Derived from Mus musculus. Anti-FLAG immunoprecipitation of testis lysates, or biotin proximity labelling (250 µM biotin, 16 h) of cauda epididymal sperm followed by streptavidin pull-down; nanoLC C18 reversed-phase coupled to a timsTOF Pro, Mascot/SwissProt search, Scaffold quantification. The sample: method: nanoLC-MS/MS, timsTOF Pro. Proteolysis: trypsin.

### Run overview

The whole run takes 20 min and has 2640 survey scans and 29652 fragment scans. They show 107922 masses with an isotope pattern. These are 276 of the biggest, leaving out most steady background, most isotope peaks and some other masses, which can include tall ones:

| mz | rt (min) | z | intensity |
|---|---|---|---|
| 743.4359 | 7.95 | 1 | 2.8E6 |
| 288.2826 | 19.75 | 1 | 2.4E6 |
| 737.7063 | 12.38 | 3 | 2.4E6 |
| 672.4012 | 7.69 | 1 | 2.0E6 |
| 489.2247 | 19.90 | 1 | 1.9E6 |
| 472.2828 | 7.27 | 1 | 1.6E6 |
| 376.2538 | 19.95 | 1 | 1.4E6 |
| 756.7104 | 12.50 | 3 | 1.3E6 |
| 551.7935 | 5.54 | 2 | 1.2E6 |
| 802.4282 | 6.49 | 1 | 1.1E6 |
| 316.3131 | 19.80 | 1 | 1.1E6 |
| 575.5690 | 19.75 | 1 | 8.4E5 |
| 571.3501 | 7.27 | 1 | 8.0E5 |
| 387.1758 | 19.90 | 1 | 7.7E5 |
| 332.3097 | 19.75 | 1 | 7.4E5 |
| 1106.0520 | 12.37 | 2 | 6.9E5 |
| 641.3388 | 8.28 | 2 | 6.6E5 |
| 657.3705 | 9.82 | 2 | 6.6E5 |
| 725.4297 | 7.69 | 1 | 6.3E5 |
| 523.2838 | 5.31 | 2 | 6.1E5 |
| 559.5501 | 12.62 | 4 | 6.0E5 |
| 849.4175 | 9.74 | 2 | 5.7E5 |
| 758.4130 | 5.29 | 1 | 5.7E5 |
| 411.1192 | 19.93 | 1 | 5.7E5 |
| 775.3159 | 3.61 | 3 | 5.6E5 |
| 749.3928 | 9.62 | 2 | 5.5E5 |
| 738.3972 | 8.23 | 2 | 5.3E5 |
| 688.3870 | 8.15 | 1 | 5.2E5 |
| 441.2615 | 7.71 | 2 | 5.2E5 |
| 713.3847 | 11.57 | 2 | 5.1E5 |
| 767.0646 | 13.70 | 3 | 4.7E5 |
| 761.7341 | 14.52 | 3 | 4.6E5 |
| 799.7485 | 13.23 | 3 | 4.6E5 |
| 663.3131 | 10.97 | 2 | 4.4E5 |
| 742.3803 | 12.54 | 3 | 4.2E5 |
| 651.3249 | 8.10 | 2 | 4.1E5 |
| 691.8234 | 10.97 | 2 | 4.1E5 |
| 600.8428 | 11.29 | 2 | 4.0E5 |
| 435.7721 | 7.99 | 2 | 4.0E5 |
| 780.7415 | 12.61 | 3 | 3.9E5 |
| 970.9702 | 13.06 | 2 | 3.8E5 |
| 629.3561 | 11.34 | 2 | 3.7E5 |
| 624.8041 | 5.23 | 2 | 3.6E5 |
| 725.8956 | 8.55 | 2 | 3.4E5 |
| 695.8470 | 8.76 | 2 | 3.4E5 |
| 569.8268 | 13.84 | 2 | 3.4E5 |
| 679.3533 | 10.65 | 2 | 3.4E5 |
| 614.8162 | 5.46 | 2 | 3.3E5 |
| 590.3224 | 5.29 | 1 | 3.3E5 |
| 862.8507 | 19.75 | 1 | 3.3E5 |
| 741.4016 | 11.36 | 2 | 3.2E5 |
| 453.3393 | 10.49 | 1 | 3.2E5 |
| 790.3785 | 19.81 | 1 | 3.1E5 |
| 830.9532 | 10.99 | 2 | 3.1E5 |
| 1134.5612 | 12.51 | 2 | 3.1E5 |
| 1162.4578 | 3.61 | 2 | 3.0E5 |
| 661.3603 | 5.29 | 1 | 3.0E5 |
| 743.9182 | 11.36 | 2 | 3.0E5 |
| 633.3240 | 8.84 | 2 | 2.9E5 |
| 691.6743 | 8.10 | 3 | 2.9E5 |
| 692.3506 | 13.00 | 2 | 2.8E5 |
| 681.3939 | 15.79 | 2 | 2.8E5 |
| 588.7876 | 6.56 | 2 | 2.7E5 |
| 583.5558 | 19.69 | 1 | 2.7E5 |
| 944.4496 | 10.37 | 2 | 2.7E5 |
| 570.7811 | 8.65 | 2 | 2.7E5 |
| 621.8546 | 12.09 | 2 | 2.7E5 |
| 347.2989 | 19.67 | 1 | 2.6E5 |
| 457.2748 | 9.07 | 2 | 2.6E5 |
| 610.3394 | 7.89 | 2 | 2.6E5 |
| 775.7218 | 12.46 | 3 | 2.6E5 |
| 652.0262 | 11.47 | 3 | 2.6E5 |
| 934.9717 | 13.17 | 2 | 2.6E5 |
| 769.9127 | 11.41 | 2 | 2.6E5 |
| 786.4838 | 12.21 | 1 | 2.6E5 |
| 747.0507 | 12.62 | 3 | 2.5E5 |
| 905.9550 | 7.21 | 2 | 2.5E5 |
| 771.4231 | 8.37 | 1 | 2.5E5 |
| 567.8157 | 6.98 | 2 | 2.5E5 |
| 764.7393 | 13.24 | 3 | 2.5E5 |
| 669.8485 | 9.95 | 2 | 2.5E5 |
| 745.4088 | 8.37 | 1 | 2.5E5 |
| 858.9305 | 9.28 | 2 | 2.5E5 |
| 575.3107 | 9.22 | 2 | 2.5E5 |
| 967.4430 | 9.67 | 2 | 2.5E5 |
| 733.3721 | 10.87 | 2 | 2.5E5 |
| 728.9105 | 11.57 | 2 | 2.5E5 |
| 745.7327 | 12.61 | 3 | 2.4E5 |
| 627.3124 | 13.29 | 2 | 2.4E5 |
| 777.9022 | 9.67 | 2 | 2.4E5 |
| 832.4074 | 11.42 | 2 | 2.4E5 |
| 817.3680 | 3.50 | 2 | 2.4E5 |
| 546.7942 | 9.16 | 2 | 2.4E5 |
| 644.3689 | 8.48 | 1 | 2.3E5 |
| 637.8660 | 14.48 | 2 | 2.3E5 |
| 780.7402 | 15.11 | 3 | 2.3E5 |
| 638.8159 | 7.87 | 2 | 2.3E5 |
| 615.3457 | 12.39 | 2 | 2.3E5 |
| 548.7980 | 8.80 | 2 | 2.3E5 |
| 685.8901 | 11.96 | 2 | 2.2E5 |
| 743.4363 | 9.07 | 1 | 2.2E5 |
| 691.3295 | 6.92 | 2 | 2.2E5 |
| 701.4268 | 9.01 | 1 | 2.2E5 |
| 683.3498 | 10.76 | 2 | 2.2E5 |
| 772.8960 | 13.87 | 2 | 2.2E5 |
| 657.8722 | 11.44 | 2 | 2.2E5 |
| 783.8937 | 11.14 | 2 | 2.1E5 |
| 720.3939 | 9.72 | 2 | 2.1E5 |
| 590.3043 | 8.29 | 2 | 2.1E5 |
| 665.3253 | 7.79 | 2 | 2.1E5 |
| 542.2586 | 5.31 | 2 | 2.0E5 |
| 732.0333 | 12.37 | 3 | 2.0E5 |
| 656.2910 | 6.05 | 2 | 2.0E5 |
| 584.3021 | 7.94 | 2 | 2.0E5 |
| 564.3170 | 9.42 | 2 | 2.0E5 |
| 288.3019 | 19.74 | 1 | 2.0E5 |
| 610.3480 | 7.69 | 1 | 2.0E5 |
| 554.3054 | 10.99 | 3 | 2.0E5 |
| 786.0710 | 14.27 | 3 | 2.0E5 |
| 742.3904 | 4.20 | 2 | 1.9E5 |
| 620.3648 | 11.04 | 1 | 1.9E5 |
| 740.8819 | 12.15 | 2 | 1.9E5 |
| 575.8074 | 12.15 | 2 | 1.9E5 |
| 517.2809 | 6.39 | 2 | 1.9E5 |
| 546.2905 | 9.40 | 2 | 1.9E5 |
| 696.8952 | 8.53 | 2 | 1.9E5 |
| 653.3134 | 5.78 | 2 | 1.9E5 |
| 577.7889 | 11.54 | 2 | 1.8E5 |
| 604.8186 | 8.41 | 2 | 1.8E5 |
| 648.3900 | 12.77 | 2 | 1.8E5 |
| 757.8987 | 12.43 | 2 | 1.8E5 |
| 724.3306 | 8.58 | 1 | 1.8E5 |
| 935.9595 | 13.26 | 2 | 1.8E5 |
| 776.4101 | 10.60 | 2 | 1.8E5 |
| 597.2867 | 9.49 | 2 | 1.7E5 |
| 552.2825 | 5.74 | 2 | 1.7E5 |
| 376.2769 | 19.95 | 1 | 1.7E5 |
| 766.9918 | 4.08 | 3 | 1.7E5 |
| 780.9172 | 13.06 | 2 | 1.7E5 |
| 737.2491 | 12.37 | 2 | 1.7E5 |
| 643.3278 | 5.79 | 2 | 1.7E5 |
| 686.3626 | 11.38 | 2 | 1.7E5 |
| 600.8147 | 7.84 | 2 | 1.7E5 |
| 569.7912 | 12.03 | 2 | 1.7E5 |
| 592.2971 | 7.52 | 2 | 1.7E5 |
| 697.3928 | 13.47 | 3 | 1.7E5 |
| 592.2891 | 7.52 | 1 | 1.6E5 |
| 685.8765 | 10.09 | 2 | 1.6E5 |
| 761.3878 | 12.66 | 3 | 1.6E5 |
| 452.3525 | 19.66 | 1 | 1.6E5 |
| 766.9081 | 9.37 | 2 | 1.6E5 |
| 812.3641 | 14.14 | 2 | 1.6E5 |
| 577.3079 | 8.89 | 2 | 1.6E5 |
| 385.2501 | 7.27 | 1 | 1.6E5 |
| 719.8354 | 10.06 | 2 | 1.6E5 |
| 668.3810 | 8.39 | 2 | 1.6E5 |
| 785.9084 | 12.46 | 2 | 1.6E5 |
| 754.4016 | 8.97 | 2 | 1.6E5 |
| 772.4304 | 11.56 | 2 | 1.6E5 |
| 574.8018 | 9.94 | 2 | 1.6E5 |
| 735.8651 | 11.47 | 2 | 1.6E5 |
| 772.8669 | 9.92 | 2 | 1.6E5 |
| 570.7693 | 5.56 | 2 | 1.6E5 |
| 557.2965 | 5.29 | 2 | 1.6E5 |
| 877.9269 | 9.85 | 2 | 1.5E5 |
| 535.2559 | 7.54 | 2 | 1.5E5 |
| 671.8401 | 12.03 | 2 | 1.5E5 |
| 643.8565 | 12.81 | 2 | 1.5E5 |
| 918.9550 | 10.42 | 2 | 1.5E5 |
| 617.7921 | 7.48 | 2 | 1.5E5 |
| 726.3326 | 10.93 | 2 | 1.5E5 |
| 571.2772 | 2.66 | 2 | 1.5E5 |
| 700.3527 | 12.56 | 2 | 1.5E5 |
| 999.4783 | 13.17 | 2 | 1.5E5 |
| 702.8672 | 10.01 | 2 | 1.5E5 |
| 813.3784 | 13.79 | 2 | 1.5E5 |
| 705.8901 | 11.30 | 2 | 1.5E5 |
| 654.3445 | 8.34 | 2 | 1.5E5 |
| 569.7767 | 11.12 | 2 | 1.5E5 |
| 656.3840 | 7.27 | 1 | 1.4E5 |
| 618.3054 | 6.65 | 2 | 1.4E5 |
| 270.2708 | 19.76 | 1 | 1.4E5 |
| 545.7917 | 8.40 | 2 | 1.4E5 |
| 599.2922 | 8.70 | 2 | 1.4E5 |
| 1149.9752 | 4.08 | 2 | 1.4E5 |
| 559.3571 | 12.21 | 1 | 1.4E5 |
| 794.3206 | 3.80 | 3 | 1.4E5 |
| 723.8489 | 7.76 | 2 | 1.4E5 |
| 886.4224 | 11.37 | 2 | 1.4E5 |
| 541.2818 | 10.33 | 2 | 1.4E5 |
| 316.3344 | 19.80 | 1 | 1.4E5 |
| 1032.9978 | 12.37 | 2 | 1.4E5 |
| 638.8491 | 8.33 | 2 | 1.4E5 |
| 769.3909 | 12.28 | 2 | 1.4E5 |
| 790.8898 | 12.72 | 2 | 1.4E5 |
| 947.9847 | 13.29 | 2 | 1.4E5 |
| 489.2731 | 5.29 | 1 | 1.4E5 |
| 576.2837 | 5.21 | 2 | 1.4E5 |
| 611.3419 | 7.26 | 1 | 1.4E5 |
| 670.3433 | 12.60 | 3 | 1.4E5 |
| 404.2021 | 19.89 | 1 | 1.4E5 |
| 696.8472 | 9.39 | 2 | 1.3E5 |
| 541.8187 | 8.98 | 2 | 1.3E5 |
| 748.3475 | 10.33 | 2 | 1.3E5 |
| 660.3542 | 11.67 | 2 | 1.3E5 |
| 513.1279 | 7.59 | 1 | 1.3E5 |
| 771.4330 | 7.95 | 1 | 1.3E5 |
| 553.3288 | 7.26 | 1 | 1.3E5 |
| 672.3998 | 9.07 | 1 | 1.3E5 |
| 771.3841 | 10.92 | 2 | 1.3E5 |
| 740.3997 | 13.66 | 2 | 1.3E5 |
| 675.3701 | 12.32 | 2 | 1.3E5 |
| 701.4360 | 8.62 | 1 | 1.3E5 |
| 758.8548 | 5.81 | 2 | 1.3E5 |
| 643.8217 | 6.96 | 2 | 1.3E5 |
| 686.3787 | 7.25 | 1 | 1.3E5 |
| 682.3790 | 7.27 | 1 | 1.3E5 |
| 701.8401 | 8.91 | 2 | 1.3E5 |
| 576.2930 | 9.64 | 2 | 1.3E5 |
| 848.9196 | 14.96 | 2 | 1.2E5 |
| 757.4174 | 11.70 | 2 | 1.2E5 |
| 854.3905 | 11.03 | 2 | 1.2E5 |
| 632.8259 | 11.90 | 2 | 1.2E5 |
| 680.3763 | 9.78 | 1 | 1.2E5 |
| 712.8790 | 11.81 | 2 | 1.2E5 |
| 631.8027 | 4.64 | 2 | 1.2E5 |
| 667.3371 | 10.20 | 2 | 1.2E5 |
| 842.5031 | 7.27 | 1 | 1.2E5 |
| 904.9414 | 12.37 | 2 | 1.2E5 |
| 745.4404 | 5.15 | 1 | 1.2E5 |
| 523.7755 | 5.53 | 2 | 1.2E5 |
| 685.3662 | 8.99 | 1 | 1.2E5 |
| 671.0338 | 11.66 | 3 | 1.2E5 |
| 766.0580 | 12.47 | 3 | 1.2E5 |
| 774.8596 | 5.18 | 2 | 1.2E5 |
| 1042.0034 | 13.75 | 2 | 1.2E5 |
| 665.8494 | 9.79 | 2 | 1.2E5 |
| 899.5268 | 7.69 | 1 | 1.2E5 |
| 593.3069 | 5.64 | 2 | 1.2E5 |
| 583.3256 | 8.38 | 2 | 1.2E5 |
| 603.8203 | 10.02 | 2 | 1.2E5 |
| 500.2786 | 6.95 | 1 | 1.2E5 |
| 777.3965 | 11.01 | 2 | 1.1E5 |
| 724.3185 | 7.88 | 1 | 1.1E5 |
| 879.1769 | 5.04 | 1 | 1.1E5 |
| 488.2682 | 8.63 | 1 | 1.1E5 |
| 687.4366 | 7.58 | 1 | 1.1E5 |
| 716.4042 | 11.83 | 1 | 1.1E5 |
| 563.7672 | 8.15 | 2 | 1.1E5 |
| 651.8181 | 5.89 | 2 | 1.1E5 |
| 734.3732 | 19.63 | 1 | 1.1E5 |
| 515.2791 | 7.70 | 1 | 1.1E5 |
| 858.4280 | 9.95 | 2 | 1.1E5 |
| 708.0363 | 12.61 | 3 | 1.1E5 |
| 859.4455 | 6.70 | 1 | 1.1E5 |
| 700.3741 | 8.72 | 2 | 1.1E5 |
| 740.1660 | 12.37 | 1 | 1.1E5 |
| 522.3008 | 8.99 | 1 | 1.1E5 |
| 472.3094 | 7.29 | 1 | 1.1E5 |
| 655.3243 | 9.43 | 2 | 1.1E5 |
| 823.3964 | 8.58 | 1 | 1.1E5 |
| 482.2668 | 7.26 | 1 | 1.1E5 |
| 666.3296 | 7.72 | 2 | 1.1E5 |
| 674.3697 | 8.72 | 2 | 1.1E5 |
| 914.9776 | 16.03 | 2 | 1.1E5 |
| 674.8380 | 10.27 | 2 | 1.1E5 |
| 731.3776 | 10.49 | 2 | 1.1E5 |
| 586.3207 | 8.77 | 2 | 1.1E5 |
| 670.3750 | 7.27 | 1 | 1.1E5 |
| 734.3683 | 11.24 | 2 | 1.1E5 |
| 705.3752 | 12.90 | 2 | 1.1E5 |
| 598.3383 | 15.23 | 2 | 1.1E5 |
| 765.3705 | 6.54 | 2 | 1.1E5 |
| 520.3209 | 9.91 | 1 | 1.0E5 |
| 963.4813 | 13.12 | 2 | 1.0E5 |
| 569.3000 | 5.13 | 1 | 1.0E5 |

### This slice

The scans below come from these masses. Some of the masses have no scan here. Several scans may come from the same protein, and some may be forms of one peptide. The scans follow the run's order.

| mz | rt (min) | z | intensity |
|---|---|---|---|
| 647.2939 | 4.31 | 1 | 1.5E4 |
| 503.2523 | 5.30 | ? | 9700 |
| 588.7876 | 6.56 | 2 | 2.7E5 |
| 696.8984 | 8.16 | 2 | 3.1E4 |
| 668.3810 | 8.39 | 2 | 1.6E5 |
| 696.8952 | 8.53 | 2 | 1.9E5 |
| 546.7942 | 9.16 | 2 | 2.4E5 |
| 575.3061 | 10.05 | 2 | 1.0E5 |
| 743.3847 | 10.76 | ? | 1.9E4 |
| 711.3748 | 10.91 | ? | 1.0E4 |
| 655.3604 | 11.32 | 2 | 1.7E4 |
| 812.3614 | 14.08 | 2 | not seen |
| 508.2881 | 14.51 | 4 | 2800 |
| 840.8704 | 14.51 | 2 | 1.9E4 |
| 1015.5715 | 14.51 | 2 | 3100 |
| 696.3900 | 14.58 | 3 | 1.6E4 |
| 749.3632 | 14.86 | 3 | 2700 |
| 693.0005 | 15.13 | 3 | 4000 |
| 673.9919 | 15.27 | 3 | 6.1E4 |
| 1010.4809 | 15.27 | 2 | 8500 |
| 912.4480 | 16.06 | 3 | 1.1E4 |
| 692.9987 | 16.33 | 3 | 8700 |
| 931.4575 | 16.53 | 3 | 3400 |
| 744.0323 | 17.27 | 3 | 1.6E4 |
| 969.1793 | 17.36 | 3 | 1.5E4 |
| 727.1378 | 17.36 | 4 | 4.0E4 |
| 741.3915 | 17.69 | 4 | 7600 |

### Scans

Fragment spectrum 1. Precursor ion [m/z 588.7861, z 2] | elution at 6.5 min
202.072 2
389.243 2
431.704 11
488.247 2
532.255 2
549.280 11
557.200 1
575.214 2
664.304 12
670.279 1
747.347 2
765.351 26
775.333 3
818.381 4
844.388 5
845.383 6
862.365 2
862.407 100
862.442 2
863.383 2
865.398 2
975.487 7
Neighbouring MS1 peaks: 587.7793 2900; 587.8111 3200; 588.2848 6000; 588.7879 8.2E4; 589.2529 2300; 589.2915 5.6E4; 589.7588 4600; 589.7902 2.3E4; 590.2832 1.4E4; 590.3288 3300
Marked peaks: y3+ = 389.24 | y7++ = 431.70 | y8++ = 488.25 | y4-NH3+ = 532.26 | y4+ = 549.28 | y5+ = 664.30 | y6-H2O+ = 747.35 | y6+ = 765.35 | y7-H2O+ = 844.39 | y7-NH3+ = 845.38 | y7+ = 862.41 | y8+ = 975.49
Assignment: SNLPTDC[+57.0215]TLR [0.99]

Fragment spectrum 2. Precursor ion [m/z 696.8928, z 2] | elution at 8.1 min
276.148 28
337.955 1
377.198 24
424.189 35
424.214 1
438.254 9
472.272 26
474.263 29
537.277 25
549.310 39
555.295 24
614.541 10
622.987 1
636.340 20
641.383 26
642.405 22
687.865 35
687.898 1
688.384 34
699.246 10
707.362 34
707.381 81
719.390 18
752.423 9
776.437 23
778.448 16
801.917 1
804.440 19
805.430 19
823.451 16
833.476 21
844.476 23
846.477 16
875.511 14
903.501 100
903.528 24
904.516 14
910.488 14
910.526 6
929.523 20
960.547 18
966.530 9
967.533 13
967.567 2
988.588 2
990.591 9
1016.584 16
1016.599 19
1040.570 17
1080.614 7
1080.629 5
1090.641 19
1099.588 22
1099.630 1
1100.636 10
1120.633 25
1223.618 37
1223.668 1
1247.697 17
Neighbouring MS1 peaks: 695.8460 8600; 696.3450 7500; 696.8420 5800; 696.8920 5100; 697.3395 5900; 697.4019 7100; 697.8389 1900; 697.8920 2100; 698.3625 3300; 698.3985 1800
Marked peaks: -
Assignment: none found

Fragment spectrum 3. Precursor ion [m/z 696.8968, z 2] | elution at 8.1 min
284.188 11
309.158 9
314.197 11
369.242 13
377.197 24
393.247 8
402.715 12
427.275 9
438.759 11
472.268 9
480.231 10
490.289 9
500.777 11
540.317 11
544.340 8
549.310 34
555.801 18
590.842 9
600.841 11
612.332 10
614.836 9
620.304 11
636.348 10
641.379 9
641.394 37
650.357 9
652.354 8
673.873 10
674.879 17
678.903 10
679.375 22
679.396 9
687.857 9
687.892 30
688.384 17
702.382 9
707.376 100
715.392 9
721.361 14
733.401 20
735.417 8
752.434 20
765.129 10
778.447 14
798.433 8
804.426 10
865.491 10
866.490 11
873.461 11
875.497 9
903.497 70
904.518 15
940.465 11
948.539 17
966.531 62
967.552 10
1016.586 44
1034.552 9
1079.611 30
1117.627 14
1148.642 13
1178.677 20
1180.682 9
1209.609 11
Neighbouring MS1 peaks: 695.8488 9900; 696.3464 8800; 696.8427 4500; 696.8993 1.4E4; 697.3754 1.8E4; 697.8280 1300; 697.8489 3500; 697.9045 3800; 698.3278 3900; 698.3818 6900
Marked peaks: y3+ = 377.20 | b8++ = 402.72 | y4-H2O+ = 472.27 | y4+ = 490.29 | b5+ = 549.31 | b12-H2O++ = 614.84 | b6+ = 636.35 | precursor-H2O++ = 687.89 | precursor-NH3++ = 688.38 | b7+ = 707.38 | b8+ = 804.43 | a9+ = 875.50 | b9+ = 903.50 | b10+ = 1016.59 | y10-H2O+ = 1034.55 | b11+ = 1117.63 | y11-NH3+ = 1148.64
Assignment: [+57.0215]-GILAHSAPVLTEK [0.30]; or GILAH[+57.0215]SAPVLTEK [0.15]
The doubt is over which residue is modified.

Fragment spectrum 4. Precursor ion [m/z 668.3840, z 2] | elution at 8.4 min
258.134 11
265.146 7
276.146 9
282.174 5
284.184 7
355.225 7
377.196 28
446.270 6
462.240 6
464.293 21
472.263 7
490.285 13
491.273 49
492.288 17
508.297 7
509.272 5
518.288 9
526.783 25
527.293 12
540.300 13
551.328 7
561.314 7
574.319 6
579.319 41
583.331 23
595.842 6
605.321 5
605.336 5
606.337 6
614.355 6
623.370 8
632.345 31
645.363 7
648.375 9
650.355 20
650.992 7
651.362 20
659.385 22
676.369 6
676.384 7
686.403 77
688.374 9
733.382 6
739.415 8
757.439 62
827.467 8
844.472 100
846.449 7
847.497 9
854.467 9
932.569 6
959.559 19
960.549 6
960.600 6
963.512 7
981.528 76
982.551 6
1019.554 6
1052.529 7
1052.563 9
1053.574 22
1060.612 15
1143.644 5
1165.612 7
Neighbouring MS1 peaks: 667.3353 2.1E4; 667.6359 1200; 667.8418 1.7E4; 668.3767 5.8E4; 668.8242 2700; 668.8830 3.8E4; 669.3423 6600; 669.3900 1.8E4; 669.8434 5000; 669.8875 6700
Marked peaks: y3+ = 377.20 | a5+ = 464.29 | y4+ = 490.29 | y9++ = 491.27 | b5+ = 492.29 | y10++ = 526.78 | internal PVLTE = 540.30 | a6+ = 551.33 | b6-H2O+ = 561.31 | y11-H2O++ = 574.32 | b6+ = 579.32 | y11++ = 583.33 | b7-H2O+ = 632.35 | b7+ = 650.36 | y6+ = 686.40 | y7+ = 757.44 | y8+ = 844.47 | b10+ = 959.56 | y9-H2O+ = 963.51 | y9+ = 981.53 | y10+ = 1052.56 | b11+ = 1060.61
Assignment: GILAHSAPVLTEK [0.99]

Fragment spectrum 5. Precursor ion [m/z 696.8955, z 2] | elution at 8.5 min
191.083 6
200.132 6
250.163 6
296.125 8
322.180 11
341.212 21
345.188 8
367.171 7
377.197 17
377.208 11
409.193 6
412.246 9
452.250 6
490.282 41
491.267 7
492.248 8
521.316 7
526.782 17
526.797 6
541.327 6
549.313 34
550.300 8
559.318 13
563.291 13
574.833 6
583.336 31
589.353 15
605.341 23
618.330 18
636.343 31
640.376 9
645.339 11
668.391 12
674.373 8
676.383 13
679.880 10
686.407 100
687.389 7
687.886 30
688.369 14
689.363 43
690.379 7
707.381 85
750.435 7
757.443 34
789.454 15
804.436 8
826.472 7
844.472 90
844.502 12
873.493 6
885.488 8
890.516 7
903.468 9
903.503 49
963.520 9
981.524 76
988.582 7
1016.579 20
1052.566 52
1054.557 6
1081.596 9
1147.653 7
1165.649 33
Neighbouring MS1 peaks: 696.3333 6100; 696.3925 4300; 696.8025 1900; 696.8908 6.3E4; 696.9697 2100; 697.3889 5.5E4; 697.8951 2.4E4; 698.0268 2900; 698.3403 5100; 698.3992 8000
Compared with scan 4, the neutral mass is about 57.02 Da heavier. The peaks in common include scan 4's y6+, y7+, y8+, y9+, y9++, y10+, y10++ and y11++. Shifted by that mass: that scan's b5+ to 549.31, b6+ to 636.34, b7+ to 707.38, b10+ to 1016.58.
Marked peaks: b3+ = 341.21 | b7-H2O++ = 345.19 | internal AHSA = 367.17 | y3+ = 377.21 | b4+ = 412.25 | b9++ = 452.25 | y4+ = 490.28 | y9++ = 491.27 | a5+ = 521.32 | y10++ = 526.80 | b5+ = 549.31 | b11++ = 559.32 | y11++ = 583.34 | y5+ = 589.35 | b6-H2O+ = 618.33 | b6+ = 636.34 | y6-H2O+ = 668.39 | y6+ = 686.41 | precursor-H2O++ = 687.89 | precursor-NH3++ = 688.37 | b7-H2O+ = 689.36 | b7+ = 707.38 | y7+ = 757.44 | b8+ = 804.44 | y8-H2O+ = 826.47 | y8+ = 844.47 | b9-H2O+ = 885.49 | b9+ = 903.50 | y9-H2O+ = 963.52 | y9+ = 981.52 | a10+ = 988.58 | b10+ = 1016.58 | y10+ = 1052.57 | y11-H2O+ = 1147.65 | y11+ = 1165.65
Assignment: [+57.0215]-GILAHSAPVLTEK [0.75]

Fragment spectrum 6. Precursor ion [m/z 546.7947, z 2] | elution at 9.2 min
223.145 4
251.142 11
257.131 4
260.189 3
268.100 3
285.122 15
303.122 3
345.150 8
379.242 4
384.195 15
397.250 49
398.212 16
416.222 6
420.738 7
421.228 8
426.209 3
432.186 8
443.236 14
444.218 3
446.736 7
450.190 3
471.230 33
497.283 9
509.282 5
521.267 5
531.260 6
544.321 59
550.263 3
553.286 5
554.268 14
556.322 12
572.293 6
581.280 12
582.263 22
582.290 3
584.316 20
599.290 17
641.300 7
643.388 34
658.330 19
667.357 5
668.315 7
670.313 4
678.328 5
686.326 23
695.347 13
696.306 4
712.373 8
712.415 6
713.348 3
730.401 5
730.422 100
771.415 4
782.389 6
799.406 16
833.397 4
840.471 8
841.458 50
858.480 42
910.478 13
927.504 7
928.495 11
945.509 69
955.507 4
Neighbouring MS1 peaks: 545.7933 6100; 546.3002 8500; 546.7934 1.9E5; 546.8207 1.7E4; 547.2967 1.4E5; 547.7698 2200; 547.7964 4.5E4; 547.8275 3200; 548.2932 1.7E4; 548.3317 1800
Marked peaks: b3-H2O+ = 345.15 | y3-H2O+ = 379.24 | y3+ = 397.25 | y7-H2O++ = 420.74 | y7-NH3++ = 421.23 | b4-H2O+ = 432.19 | b4+ = 450.19 | internal SVFH = 471.23 | internal VFHL = 497.28 | b5-H2O+ = 531.26 | y4+ = 544.32 | y5+ = 643.39 | b6-H2O+ = 678.33 | y6-H2O+ = 712.42 | y6+ = 730.42 | b7+ = 833.40 | y7-H2O+ = 840.47 | y7-NH3+ = 841.46 | y7+ = 858.48 | y8-H2O+ = 927.50 | y8-NH3+ = 928.50 | y8+ = 945.51
Assignment: FSQSVFHLK [0.99]

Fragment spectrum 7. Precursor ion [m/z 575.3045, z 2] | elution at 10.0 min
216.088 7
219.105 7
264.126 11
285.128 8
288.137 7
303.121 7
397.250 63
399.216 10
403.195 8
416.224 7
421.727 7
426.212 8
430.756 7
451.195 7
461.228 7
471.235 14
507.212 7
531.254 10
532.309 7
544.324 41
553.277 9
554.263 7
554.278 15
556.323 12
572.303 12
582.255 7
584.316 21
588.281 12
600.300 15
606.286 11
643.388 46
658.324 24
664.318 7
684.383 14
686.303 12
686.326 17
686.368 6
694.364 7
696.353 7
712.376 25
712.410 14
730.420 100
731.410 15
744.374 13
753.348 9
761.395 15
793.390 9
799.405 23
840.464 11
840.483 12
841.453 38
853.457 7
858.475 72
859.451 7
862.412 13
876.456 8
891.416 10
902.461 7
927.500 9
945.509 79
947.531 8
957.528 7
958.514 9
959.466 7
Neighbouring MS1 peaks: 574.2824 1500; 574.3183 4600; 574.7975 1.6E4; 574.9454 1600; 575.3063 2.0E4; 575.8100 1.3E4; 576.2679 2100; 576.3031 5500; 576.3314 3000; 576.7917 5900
Against scan 6, the neutral mass is about 57.02 Da heavier. Recurring here: that scan's y3+, y4+, y5+, y6+, y7+ and y8+. Moved by the same mass: that scan's b4+ to 507.21.
Marked peaks: y3+ = 397.25 | internal SVFH = 471.24 | b4+ = 507.21 | y4+ = 544.32 | b5-H2O+ = 588.28 | b5+ = 606.29 | y5+ = 643.39 | y6-H2O+ = 712.41 | y6+ = 730.42 | b6+ = 753.35 | y7-H2O+ = 840.46 | y7-NH3+ = 841.45 | y7+ = 858.48 | y8-H2O+ = 927.50 | y8+ = 945.51
Assignment: [+57.0215]-FSQSVFHLK [0.90]

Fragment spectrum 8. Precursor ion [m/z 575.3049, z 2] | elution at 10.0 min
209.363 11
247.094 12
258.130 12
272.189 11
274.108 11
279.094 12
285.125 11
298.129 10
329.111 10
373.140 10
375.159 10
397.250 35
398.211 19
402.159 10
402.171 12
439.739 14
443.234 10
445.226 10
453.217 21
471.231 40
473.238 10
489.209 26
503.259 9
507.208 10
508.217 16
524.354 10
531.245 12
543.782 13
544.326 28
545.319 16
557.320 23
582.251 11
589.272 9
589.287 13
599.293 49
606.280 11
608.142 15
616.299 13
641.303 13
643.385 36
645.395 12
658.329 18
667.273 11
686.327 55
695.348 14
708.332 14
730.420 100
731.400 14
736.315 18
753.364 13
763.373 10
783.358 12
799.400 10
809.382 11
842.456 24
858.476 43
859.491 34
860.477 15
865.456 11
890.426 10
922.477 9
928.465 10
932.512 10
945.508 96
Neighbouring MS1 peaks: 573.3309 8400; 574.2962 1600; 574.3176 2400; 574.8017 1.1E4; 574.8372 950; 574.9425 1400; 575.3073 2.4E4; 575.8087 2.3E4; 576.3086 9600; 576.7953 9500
The same precursor as scan 7 and at about the same time. The peaks in common include that scan's b5+, b6+, y3+, y4+, y5+, y6+, y7+ and y8+.
Marked peaks: y3+ = 397.25 | b3-H2O+ = 402.17 | internal SVFH = 471.23 | b4-H2O+ = 489.21 | b4+ = 507.21 | y4+ = 544.33 | b5-NH3+ = 589.27 | b5+ = 606.28 | y5+ = 643.39 | y6+ = 730.42 | b6-NH3+ = 736.32 | b6+ = 753.36 | y7+ = 858.48 | b7+ = 890.43 | y8-NH3+ = 928.47 | y8+ = 945.51
Assignment: [+57.0215]-FSQSVFHLK [0.85]

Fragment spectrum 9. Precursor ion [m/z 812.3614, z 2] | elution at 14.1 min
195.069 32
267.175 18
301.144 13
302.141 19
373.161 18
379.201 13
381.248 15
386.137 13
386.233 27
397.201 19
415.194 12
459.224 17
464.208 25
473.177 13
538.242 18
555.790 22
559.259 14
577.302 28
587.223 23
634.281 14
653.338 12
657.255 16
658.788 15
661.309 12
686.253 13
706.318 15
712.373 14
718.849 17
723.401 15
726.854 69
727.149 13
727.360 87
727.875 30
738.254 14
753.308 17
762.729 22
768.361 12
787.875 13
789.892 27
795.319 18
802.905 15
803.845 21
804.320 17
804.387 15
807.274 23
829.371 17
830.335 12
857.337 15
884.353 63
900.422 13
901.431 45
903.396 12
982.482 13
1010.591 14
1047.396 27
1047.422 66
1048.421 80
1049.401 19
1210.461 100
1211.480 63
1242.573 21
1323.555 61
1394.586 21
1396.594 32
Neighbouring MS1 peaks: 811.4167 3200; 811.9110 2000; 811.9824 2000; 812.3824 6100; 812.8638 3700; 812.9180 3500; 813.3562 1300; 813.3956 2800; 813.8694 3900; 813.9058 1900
Marked peaks: b3+ = 301.14 | y3-H2O+ = 373.16 | b4-NH3+ = 397.20 | y4+ = 538.24 | b5+ = 577.30 | y5-H2O+ = 706.32 | y11-NH3++ = 753.31 | precursor-NH3++ = 803.85 | y6+ = 884.35 | y7+ = 1047.42 | y7+ M+1 = 1048.42 | y8+ = 1210.46 | y9+ = 1323.56 | y10+ = 1394.59
Assignment: TQAIYYC[+57.0215]WFEDK [0.90]

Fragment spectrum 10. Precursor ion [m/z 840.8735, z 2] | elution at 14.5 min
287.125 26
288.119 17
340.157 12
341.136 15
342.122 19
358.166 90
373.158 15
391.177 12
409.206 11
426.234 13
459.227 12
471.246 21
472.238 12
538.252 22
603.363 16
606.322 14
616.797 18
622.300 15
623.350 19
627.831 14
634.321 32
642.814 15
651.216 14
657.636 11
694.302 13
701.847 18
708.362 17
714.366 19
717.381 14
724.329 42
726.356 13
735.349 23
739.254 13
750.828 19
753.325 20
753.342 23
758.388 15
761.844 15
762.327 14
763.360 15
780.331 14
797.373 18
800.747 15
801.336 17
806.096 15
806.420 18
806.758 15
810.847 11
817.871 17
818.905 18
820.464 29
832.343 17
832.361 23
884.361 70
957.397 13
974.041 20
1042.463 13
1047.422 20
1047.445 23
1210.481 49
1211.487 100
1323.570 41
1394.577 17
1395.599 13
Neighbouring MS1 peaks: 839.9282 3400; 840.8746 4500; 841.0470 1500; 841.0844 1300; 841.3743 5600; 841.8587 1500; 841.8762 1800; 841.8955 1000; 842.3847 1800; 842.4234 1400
Compared with scan 9, this peptide measures about 57.02 Da heavier. Shared peaks include scan 9's y4+, y6+, y7+, y8+ and y9+. Shifted by that mass: scan 9's b3+ to 358.17, b5+ to 634.32.
Marked peaks: b3-H2O+ = 340.16 | b3+ = 358.17 | y3+ = 391.18 | y4+ = 538.25 | a5+ = 606.32 | b5+ = 634.32 | y5+ = 724.33 | y11-NH3++ = 753.33 | y11++ = 761.84 | b6+ = 797.37 | precursor-NH3++ = 832.36 | y6+ = 884.36 | b7+ = 957.40 | y7+ = 1047.42 | y8+ = 1210.48 | y9+ = 1323.57
Assignment: [+57.0215]-TQAIYYC[+57.0215]WFEDK [0.90]

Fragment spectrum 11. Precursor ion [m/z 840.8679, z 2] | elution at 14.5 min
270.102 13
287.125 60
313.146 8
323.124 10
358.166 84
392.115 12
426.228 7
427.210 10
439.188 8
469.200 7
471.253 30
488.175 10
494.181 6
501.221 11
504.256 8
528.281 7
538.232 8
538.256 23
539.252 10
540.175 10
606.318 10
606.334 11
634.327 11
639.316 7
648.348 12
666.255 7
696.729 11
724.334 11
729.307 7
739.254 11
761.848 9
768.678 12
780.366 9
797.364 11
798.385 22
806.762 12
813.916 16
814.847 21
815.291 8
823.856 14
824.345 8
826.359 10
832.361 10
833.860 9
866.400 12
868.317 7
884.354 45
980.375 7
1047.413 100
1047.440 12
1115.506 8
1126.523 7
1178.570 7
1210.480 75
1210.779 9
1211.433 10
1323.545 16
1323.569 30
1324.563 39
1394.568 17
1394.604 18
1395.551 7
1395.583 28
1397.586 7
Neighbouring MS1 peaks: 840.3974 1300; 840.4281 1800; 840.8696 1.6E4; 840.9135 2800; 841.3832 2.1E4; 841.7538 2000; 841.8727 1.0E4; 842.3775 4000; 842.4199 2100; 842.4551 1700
The same precursor as scan 10 and at about the same time. Shared peaks include that scan's b5+, y4+, y5+, y6+, y7+, y8+, y9+ and y11++.
Marked peaks: b3+ = 358.17 | b4+ = 471.25 | internal C[+57.0215]WF = 494.18 | y4+ = 538.26 | a5+ = 606.32 | b5+ = 634.33 | y5+ = 724.33 | y11++ = 761.85 | b6-NH3+ = 780.37 | precursor-NH3++ = 832.36 | y6+ = 884.35 | y7+ = 1047.41 | y8+ = 1210.48 | y9+ = 1323.57 | y9+ M+1 = 1324.56 | y10+ = 1394.60
Assignment: [+57.0215]-TQAIYYC[+57.0215]WFEDK [0.85]

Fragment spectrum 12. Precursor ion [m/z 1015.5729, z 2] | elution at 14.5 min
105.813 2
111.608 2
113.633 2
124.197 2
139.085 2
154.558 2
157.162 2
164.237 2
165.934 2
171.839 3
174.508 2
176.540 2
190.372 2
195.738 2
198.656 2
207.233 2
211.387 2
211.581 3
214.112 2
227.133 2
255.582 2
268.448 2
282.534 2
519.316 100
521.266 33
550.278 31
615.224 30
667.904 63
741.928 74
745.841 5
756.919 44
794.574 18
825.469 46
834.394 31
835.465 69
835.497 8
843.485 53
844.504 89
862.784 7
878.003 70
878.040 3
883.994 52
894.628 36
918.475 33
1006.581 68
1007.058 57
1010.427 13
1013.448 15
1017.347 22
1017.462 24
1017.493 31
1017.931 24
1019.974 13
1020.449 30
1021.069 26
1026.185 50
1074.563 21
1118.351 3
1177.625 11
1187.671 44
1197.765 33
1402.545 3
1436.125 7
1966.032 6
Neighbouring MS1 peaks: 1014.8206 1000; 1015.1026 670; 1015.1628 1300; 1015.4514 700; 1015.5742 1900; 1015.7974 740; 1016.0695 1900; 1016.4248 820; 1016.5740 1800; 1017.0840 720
Marked peaks: y5+ = 519.32 | y12++ = 667.90 | y8-H2O+ = 825.47 | y8+ = 843.49 | precursor-H2O++ = 1006.58 | precursor-NH3++ = 1007.06 | b9+ = 1074.56 | b10+ = 1187.67 | y11+ = 1197.77
Assignment: FSQSVFHLKLPQVLSATK [0.85]

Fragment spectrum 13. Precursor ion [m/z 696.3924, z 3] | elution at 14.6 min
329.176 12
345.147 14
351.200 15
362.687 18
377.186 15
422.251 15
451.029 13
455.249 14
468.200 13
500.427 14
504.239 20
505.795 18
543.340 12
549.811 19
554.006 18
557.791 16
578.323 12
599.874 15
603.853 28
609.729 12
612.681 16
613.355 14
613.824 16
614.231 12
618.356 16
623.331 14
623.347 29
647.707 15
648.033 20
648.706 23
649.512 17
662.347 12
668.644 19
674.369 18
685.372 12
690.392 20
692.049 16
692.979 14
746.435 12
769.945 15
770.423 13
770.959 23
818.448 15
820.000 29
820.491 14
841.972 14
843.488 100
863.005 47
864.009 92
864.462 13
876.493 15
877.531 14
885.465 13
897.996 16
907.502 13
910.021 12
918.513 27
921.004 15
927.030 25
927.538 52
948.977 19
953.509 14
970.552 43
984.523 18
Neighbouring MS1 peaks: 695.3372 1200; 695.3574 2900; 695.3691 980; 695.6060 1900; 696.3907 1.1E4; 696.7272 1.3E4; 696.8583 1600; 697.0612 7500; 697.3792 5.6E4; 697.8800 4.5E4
Marked peaks: b3-H2O+ = 345.15 | y8++ = 422.25 | b9-NH3++ = 557.79 | b10-H2O++ = 613.82 | y16+++ = 618.36 | b11-H2O++ = 662.35 | precursor-H2O+++ = 690.39 | y7+ = 746.44 | y13++ = 769.95 | y8+ = 843.49 | y15++ = 863.01 | b15-NH3++ = 876.49 | y16-NH3++ = 918.51 | y16++ = 927.03 | y16++ M+1 = 927.54 | y17++ = 970.55
Assignment: FSQSVFH[+57.0215]LKLPQVLSATK [0.30]; or FSQSVFHLK[+57.0215]LPQVLSATK [0.10]
The doubt is over which residue is modified.

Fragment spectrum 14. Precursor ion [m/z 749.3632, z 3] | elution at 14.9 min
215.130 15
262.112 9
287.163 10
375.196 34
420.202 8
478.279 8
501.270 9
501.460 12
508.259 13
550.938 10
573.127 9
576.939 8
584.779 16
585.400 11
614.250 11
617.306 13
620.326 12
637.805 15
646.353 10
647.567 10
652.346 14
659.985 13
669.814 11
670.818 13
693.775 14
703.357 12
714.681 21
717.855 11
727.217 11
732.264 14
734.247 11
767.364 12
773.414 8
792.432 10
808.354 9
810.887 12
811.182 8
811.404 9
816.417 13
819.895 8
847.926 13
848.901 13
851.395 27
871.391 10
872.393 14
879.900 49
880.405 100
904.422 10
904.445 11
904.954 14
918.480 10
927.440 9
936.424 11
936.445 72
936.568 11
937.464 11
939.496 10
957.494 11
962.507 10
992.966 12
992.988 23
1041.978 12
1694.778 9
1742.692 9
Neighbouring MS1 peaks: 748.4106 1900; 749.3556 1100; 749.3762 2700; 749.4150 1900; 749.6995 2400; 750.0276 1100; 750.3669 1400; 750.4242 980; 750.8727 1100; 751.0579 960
Marked peaks: b3+ = 375.20 | y4+ = 420.20 | y5-H2O+ = 501.27 | y6+ = 620.33 | b6+ = 646.35 | y12++ = 669.81 | y7+ = 767.36 | y15++ = 851.40 | y16-NH3++ = 871.39 | y16++ = 879.90 | y16++ M+1 = 880.41 | y8+ = 904.42 | y17-CH4SO++ = 904.45 | b16-H2O++ = 904.95 | y17-H2O++ = 927.44 | y17++ = 936.45 | y18++ = 992.99 | b19-NH3++ = 1041.98
Assignment: NFIIGTFDATVYHM[+15.9949]TVDGTK [0.99]

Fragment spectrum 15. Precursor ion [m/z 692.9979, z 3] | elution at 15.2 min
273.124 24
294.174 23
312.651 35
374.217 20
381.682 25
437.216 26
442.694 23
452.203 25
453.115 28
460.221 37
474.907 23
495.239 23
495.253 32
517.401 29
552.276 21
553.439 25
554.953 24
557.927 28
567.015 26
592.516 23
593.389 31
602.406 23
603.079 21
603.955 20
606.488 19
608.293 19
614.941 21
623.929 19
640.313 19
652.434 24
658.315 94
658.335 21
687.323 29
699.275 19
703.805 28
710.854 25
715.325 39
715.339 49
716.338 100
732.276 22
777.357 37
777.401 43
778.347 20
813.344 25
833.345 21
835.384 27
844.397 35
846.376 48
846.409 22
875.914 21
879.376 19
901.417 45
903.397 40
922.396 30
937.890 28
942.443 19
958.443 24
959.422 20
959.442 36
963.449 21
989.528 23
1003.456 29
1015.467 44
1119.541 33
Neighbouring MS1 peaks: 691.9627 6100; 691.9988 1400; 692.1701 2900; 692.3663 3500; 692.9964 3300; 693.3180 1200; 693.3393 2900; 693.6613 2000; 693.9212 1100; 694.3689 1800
Marked peaks: -
Assignment: none found

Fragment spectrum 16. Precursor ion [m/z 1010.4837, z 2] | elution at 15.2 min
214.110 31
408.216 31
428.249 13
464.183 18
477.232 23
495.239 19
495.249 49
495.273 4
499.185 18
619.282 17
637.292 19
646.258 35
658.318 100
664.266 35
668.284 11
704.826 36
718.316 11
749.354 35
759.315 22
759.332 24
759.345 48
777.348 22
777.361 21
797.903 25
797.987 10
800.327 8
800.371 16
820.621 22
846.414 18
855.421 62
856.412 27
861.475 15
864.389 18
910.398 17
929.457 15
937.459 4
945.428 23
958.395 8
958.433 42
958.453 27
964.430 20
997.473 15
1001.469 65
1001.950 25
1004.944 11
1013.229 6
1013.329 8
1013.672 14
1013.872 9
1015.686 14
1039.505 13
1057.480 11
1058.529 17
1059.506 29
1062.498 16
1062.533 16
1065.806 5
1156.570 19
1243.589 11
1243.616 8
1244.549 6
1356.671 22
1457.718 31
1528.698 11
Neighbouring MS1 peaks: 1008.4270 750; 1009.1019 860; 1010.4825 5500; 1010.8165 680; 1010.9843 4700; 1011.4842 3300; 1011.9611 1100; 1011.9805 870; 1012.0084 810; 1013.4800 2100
Marked peaks: y4+ = 495.25 | b5-H2O+ = 646.26 | y5+ = 658.32 | b5+ = 664.27 | b6-H2O+ = 759.35 | b6+ = 777.36 | y13++ = 797.90 | y14-H2O++ = 846.41 | y14++ = 855.42 | b7+ = 864.39 | b8-H2O+ = 945.43 | y7+ = 958.43 | precursor-H2O++ = 1001.47 | y8-H2O+ = 1039.51 | b9+ = 1062.53 | y9+ = 1156.57 | y10+ = 1243.62 | y11+ = 1356.67 | y12+ = 1457.72
Assignment: FYDHTLSVVNWYSNFK [0.99]

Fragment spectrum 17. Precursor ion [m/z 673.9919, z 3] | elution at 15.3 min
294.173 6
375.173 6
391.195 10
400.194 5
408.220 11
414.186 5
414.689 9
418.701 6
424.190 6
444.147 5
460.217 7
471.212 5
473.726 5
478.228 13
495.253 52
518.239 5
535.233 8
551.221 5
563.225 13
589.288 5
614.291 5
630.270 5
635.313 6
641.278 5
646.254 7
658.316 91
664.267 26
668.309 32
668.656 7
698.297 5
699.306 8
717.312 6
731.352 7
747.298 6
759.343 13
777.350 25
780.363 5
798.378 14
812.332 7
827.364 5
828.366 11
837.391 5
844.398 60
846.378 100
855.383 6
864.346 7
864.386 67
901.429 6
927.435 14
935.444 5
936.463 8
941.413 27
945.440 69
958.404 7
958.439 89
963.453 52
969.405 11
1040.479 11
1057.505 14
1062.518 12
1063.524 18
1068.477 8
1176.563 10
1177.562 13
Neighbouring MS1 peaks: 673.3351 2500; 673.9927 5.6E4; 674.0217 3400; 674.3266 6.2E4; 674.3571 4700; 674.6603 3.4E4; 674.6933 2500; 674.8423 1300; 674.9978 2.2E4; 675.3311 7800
The same neutral mass as scan 16, in a different charge state and at about the same time. Shared peaks include scan 16's b5+, b6+, b7+, b9+, y4+, y5+ and y7+.
Marked peaks: y3-NH3+ = 391.20 | internal VNW = 400.19 | y3+ = 408.22 | y6-NH3++ = 414.19 | y7-NH3++ = 471.21 | y4-NH3+ = 478.23 | y4+ = 495.25 | internal NWYS = 551.22 | b4+ = 563.23 | b5-H2O+ = 646.25 | y5+ = 658.32 | b5+ = 664.27 | precursor-NH3+++ = 668.31 | b6-H2O+ = 759.34 | b6+ = 777.35 | y6-NH3+ = 827.36 | y6+ = 844.40 | b7-H2O+ = 846.38 | b14-NH3++ = 855.38 | b7+ = 864.39 | y7-NH3+ = 941.41 | b8-H2O+ = 945.44 | y7+ = 958.44 | b8+ = 963.45 | y8-NH3+ = 1040.48 | y8+ = 1057.51 | b9+ = 1062.52 | b10+ = 1176.56 | b10+ M+1 = 1177.56
Assignment: FYDHTLSVVNWYSNFK [0.99]

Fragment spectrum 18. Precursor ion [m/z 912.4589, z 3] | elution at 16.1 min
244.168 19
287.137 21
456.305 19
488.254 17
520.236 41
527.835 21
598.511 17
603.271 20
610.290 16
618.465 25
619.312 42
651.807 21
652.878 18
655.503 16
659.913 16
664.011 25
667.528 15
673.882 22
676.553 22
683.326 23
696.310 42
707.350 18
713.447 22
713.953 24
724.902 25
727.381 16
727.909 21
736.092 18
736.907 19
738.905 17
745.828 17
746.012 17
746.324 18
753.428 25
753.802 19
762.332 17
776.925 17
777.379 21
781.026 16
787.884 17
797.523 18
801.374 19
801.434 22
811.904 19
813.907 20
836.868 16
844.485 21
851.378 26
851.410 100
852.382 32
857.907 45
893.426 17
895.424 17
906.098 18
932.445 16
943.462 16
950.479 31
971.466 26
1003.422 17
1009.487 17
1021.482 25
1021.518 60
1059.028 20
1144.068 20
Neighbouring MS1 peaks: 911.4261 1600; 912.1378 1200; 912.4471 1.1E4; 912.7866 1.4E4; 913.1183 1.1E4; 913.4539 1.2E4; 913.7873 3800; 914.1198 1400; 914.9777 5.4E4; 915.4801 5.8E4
Marked peaks: b5+ = 520.24 | b6+ = 619.31 | b12++ = 696.31 | y6+ = 707.35 | y14-H2O++ = 727.91 | y14++ = 736.91 | y7-NH3+ = 777.38 | b14++ = 801.37 | y8+ = 851.41 | b15++ = 857.91 | b16++ = 893.43 | y9+ = 950.48 | b18++ = 971.47 | b9+ = 1003.42 | y10+ = 1021.52 | y19++ = 1059.03 | y21++ = 1144.07
Assignment: DAVYAVSC[+57.0215]HPYQPLIAVGSVC[+57.0215]GMIK [0.90]

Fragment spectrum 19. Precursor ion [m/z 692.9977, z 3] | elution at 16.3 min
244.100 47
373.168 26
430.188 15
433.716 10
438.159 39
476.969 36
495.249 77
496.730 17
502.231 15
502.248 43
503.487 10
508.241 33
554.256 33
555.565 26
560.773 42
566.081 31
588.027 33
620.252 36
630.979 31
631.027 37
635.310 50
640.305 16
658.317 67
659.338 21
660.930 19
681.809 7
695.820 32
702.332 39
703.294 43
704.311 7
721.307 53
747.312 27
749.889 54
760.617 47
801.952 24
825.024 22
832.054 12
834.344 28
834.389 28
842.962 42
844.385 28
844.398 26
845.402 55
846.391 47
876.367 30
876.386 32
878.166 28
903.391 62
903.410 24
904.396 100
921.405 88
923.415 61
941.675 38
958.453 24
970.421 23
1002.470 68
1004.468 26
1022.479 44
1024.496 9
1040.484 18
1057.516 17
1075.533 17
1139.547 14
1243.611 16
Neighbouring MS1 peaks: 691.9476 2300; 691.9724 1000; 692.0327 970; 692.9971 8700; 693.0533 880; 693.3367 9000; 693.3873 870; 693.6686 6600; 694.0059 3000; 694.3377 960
Compared with scan 17, this peptide measures about 57.02 Da heavier. The peaks in common include scan 17's y4+, y5+, y6+, y7+ and y8+. Moved by the same mass: scan 17's b4+ to 620.25, b7+ to 921.41.
Marked peaks: y4+ = 495.25 | b4+ = 620.25 | y5-H2O+ = 640.31 | y5+ = 658.32 | b5-H2O+ = 703.29 | b5+ = 721.31 | b6+ = 834.39 | y6+ = 844.40 | b7-H2O+ = 903.39 | b7+ = 921.41 | y7+ = 958.45 | b8-H2O+ = 1002.47 | y8-NH3+ = 1040.48 | y8+ = 1057.52 | y9-NH3+ = 1139.55 | y10+ = 1243.61
Assignment: [+57.0215]-FYDHTLSVVNWYSNFK [0.65]; or FYDH[+57.0215]TLSVVNWYSNFK [0.05]
The doubt is over which residue is modified.

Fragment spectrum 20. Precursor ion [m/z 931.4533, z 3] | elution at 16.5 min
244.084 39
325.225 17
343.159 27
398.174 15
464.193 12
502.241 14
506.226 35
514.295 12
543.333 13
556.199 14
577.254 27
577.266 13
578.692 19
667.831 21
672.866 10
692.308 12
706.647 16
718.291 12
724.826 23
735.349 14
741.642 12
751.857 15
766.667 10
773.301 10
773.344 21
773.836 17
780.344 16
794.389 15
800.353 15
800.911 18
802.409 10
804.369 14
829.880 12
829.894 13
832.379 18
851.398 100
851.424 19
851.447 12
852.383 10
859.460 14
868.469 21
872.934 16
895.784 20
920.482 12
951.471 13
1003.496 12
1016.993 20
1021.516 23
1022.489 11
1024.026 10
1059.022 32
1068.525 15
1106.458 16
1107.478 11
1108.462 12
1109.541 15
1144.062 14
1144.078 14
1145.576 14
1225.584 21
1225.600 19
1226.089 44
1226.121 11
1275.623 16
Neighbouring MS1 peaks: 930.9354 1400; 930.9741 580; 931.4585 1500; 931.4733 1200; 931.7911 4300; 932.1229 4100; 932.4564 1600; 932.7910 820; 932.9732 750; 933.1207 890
Marked peaks: b3+ = 343.16 | b4+ = 506.23 | b5+ = 577.27 | y13++ = 672.87 | b12++ = 724.83 | b13++ = 773.34 | y7+ = 794.39 | b14++ = 829.88 | y8+ = 851.42 | y10-H2O+ = 1003.50 | y10+ = 1021.52 | y19++ = 1059.02 | y21++ = 1144.08 | y22++ = 1225.60
Assignment: [+57.0215]-DAVYAVSC[+57.0215]HPYQPLIAVGSVC[+57.0215]GMIK [0.35]

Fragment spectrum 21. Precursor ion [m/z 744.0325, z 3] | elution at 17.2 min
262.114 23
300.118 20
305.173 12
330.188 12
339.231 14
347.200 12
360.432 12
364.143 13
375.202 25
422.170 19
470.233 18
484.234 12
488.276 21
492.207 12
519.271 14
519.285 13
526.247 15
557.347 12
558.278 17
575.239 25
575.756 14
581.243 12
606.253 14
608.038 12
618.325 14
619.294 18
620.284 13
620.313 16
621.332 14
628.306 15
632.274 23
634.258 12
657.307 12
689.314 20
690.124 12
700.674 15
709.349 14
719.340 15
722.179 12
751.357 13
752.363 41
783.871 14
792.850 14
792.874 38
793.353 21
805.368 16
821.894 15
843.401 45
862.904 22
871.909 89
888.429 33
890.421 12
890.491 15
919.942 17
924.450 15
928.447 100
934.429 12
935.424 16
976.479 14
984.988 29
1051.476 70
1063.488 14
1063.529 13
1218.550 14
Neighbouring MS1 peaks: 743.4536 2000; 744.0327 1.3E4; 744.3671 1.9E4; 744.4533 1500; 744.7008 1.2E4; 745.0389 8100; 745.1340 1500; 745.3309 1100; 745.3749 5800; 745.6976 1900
Compared with scan 14, this peptide measures about 15.99 Da lighter. The peaks in common include scan 14's b3+ and y6+. Shifted by that mass, divided by the ion's charge: scan 14's y7+ to 751.36, y8+ to 888.43, y15++ to 843.40, y16++ to 871.91, y17++ to 928.45.
Marked peaks: b2+ = 262.11 | b3+ = 375.20 | y5+ = 519.27 | y9++ = 526.25 | y6+ = 620.31 | y13++ = 719.34 | y7+ = 751.36 | y14-H2O++ = 783.87 | y14++ = 792.87 | y15++ = 843.40 | y16-H2O++ = 862.90 | y16++ = 871.91 | y8+ = 888.43 | y17-NH3++ = 919.94 | y17++ = 928.45 | y18-NH3++ = 976.48 | y18++ = 984.99 | y9+ = 1051.48 | b10-NH3+ = 1063.53
Assignment: NFIIGTFDATVYHMTVDGTK [0.99]

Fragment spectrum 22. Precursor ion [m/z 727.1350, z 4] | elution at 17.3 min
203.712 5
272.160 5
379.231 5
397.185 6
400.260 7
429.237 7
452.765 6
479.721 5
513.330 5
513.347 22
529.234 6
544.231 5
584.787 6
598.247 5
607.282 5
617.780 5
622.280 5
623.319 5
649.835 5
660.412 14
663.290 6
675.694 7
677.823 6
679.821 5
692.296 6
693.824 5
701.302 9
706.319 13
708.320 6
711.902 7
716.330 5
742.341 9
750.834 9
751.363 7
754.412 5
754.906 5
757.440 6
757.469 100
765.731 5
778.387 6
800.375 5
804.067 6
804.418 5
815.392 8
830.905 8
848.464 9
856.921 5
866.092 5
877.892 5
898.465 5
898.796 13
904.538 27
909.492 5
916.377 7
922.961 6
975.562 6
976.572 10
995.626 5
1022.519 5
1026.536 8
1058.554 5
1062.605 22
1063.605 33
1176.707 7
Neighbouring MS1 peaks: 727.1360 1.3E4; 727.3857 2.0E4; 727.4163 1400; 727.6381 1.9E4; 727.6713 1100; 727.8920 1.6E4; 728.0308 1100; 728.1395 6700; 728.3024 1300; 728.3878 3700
Marked peaks: internal SAI = 272.16 | y6++ = 379.23 | y3+ = 400.26 | y7++ = 452.77 | y4+ = 513.35 | internal DIHY = 529.23 | y5+ = 660.41 | y14++ = 754.41 | y6+ = 757.47 | y16++ = 848.46 | b16-H2O++ = 856.92 | y24+++ = 898.47 | y24+++ M+1 = 898.80 | y7+ = 904.54 | y8+ = 975.56 | b8+ = 1026.54 | y9+ = 1062.61
Assignment: LVVWDIHYPSSTSSSAISAFPFIKPR [0.90]

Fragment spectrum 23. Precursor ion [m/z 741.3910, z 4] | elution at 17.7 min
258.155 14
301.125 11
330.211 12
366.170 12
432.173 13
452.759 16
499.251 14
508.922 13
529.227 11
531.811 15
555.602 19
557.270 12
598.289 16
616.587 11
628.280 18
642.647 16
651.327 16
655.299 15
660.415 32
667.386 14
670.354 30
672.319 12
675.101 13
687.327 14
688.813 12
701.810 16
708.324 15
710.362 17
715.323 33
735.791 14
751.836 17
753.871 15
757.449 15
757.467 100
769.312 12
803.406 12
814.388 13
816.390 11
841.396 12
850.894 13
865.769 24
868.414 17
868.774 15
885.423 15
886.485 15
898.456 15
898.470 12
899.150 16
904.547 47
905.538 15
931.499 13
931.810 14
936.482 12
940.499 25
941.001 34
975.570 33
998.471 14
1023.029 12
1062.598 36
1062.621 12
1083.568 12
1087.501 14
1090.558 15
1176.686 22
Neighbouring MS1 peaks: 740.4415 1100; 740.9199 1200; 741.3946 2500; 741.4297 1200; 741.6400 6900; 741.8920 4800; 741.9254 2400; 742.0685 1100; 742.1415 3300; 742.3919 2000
Marked peaks: y9++ = 531.81 | y5+ = 660.42 | y12++ = 667.39 | b5+ = 670.35 | y6+ = 757.47 | y22+++ = 803.41 | b16-H2O++ = 885.42 | y24+++ = 898.46 | y7+ = 904.55 | y25+++ = 931.50 | y18++ = 940.50 | y18++ M+1 = 941.00 | y8+ = 975.57 | y9+ = 1062.62 | b8+ = 1083.57 | y20++ = 1090.56
Assignment: [+57.0215]-LVVWDIHYPSSTSSSAISAFPFIKPR [0.30]

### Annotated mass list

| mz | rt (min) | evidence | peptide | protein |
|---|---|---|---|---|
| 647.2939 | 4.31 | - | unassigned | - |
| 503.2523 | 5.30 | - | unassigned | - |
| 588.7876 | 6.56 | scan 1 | SNLPTDC[+57.0215]TLR | Cfap251 |
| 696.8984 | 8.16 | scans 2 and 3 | [+57.0215]-GILAHSAPVLTEK (only a guess) | Cfap251, if the peptide is right |
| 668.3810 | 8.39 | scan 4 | GILAHSAPVLTEK | Cfap251 |
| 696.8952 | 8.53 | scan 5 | [+57.0215]-GILAHSAPVLTEK (uncertain) | Cfap251, if the peptide is right |
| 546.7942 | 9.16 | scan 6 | FSQSVFHLK | Cfap251 |
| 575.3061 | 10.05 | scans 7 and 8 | [+57.0215]-FSQSVFHLK | Cfap251 |
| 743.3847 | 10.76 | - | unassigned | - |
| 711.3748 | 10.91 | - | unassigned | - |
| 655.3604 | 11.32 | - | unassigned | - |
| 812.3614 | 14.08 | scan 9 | TQAIYYC[+57.0215]WFEDK | Cfap251 |
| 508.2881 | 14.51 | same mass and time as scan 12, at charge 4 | FSQSVFHLKLPQVLSATK | Cfap251 |
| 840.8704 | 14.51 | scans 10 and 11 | [+57.0215]-TQAIYYC[+57.0215]WFEDK | Cfap251 |
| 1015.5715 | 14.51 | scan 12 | FSQSVFHLKLPQVLSATK | Cfap251 |
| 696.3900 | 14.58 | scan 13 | FSQSVFH[+57.0215]LKLPQVLSATK (only a guess) | Cfap251, if the peptide is right |
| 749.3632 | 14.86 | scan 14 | NFIIGTFDATVYHM[+15.9949]TVDGTK | Cfap251 |
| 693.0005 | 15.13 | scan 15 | unassigned | - |
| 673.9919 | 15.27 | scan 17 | FYDHTLSVVNWYSNFK | Cfap251 |
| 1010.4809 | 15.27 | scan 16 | FYDHTLSVVNWYSNFK | Cfap251 |
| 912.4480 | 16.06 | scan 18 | DAVYAVSC[+57.0215]HPYQPLIAVGSVC[+57.0215]GMIK | Cfap251 |
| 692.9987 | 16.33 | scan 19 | [+57.0215]-FYDHTLSVVNWYSNFK (uncertain) | Cfap251, if the peptide is right |
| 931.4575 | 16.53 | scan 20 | [+57.0215]-DAVYAVSC[+57.0215]HPYQPLIAVGSVC[+57.0215]GMIK (only a guess) | Cfap251, if the peptide is right |
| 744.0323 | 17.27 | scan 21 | NFIIGTFDATVYHMTVDGTK | Cfap251 |
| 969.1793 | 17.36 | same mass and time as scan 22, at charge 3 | LVVWDIHYPSSTSSSAISAFPFIKPR | Cfap251 |
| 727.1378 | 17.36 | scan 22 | LVVWDIHYPSSTSSSAISAFPFIKPR | Cfap251 |
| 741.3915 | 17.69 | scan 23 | [+57.0215]-LVVWDIHYPSSTSSSAISAFPFIKPR (only a guess) | Cfap251, if the peptide is right |

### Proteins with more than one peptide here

- Scans 1, 4, 6, 7, 8, 9, 10, 11, 12, 14, 16, 17, 18, 21 and 22: 9 peptides of Cilia- and flagella-associated protein 251 (Cfap251, E9Q743). These scans cover residues 565-589, 598-615, 619-644, 675-690, 711-720, 728-747 and 757-781 of its 1299 residues. Scans 3, 5, 13, 19, 20 and 23 may belong here too.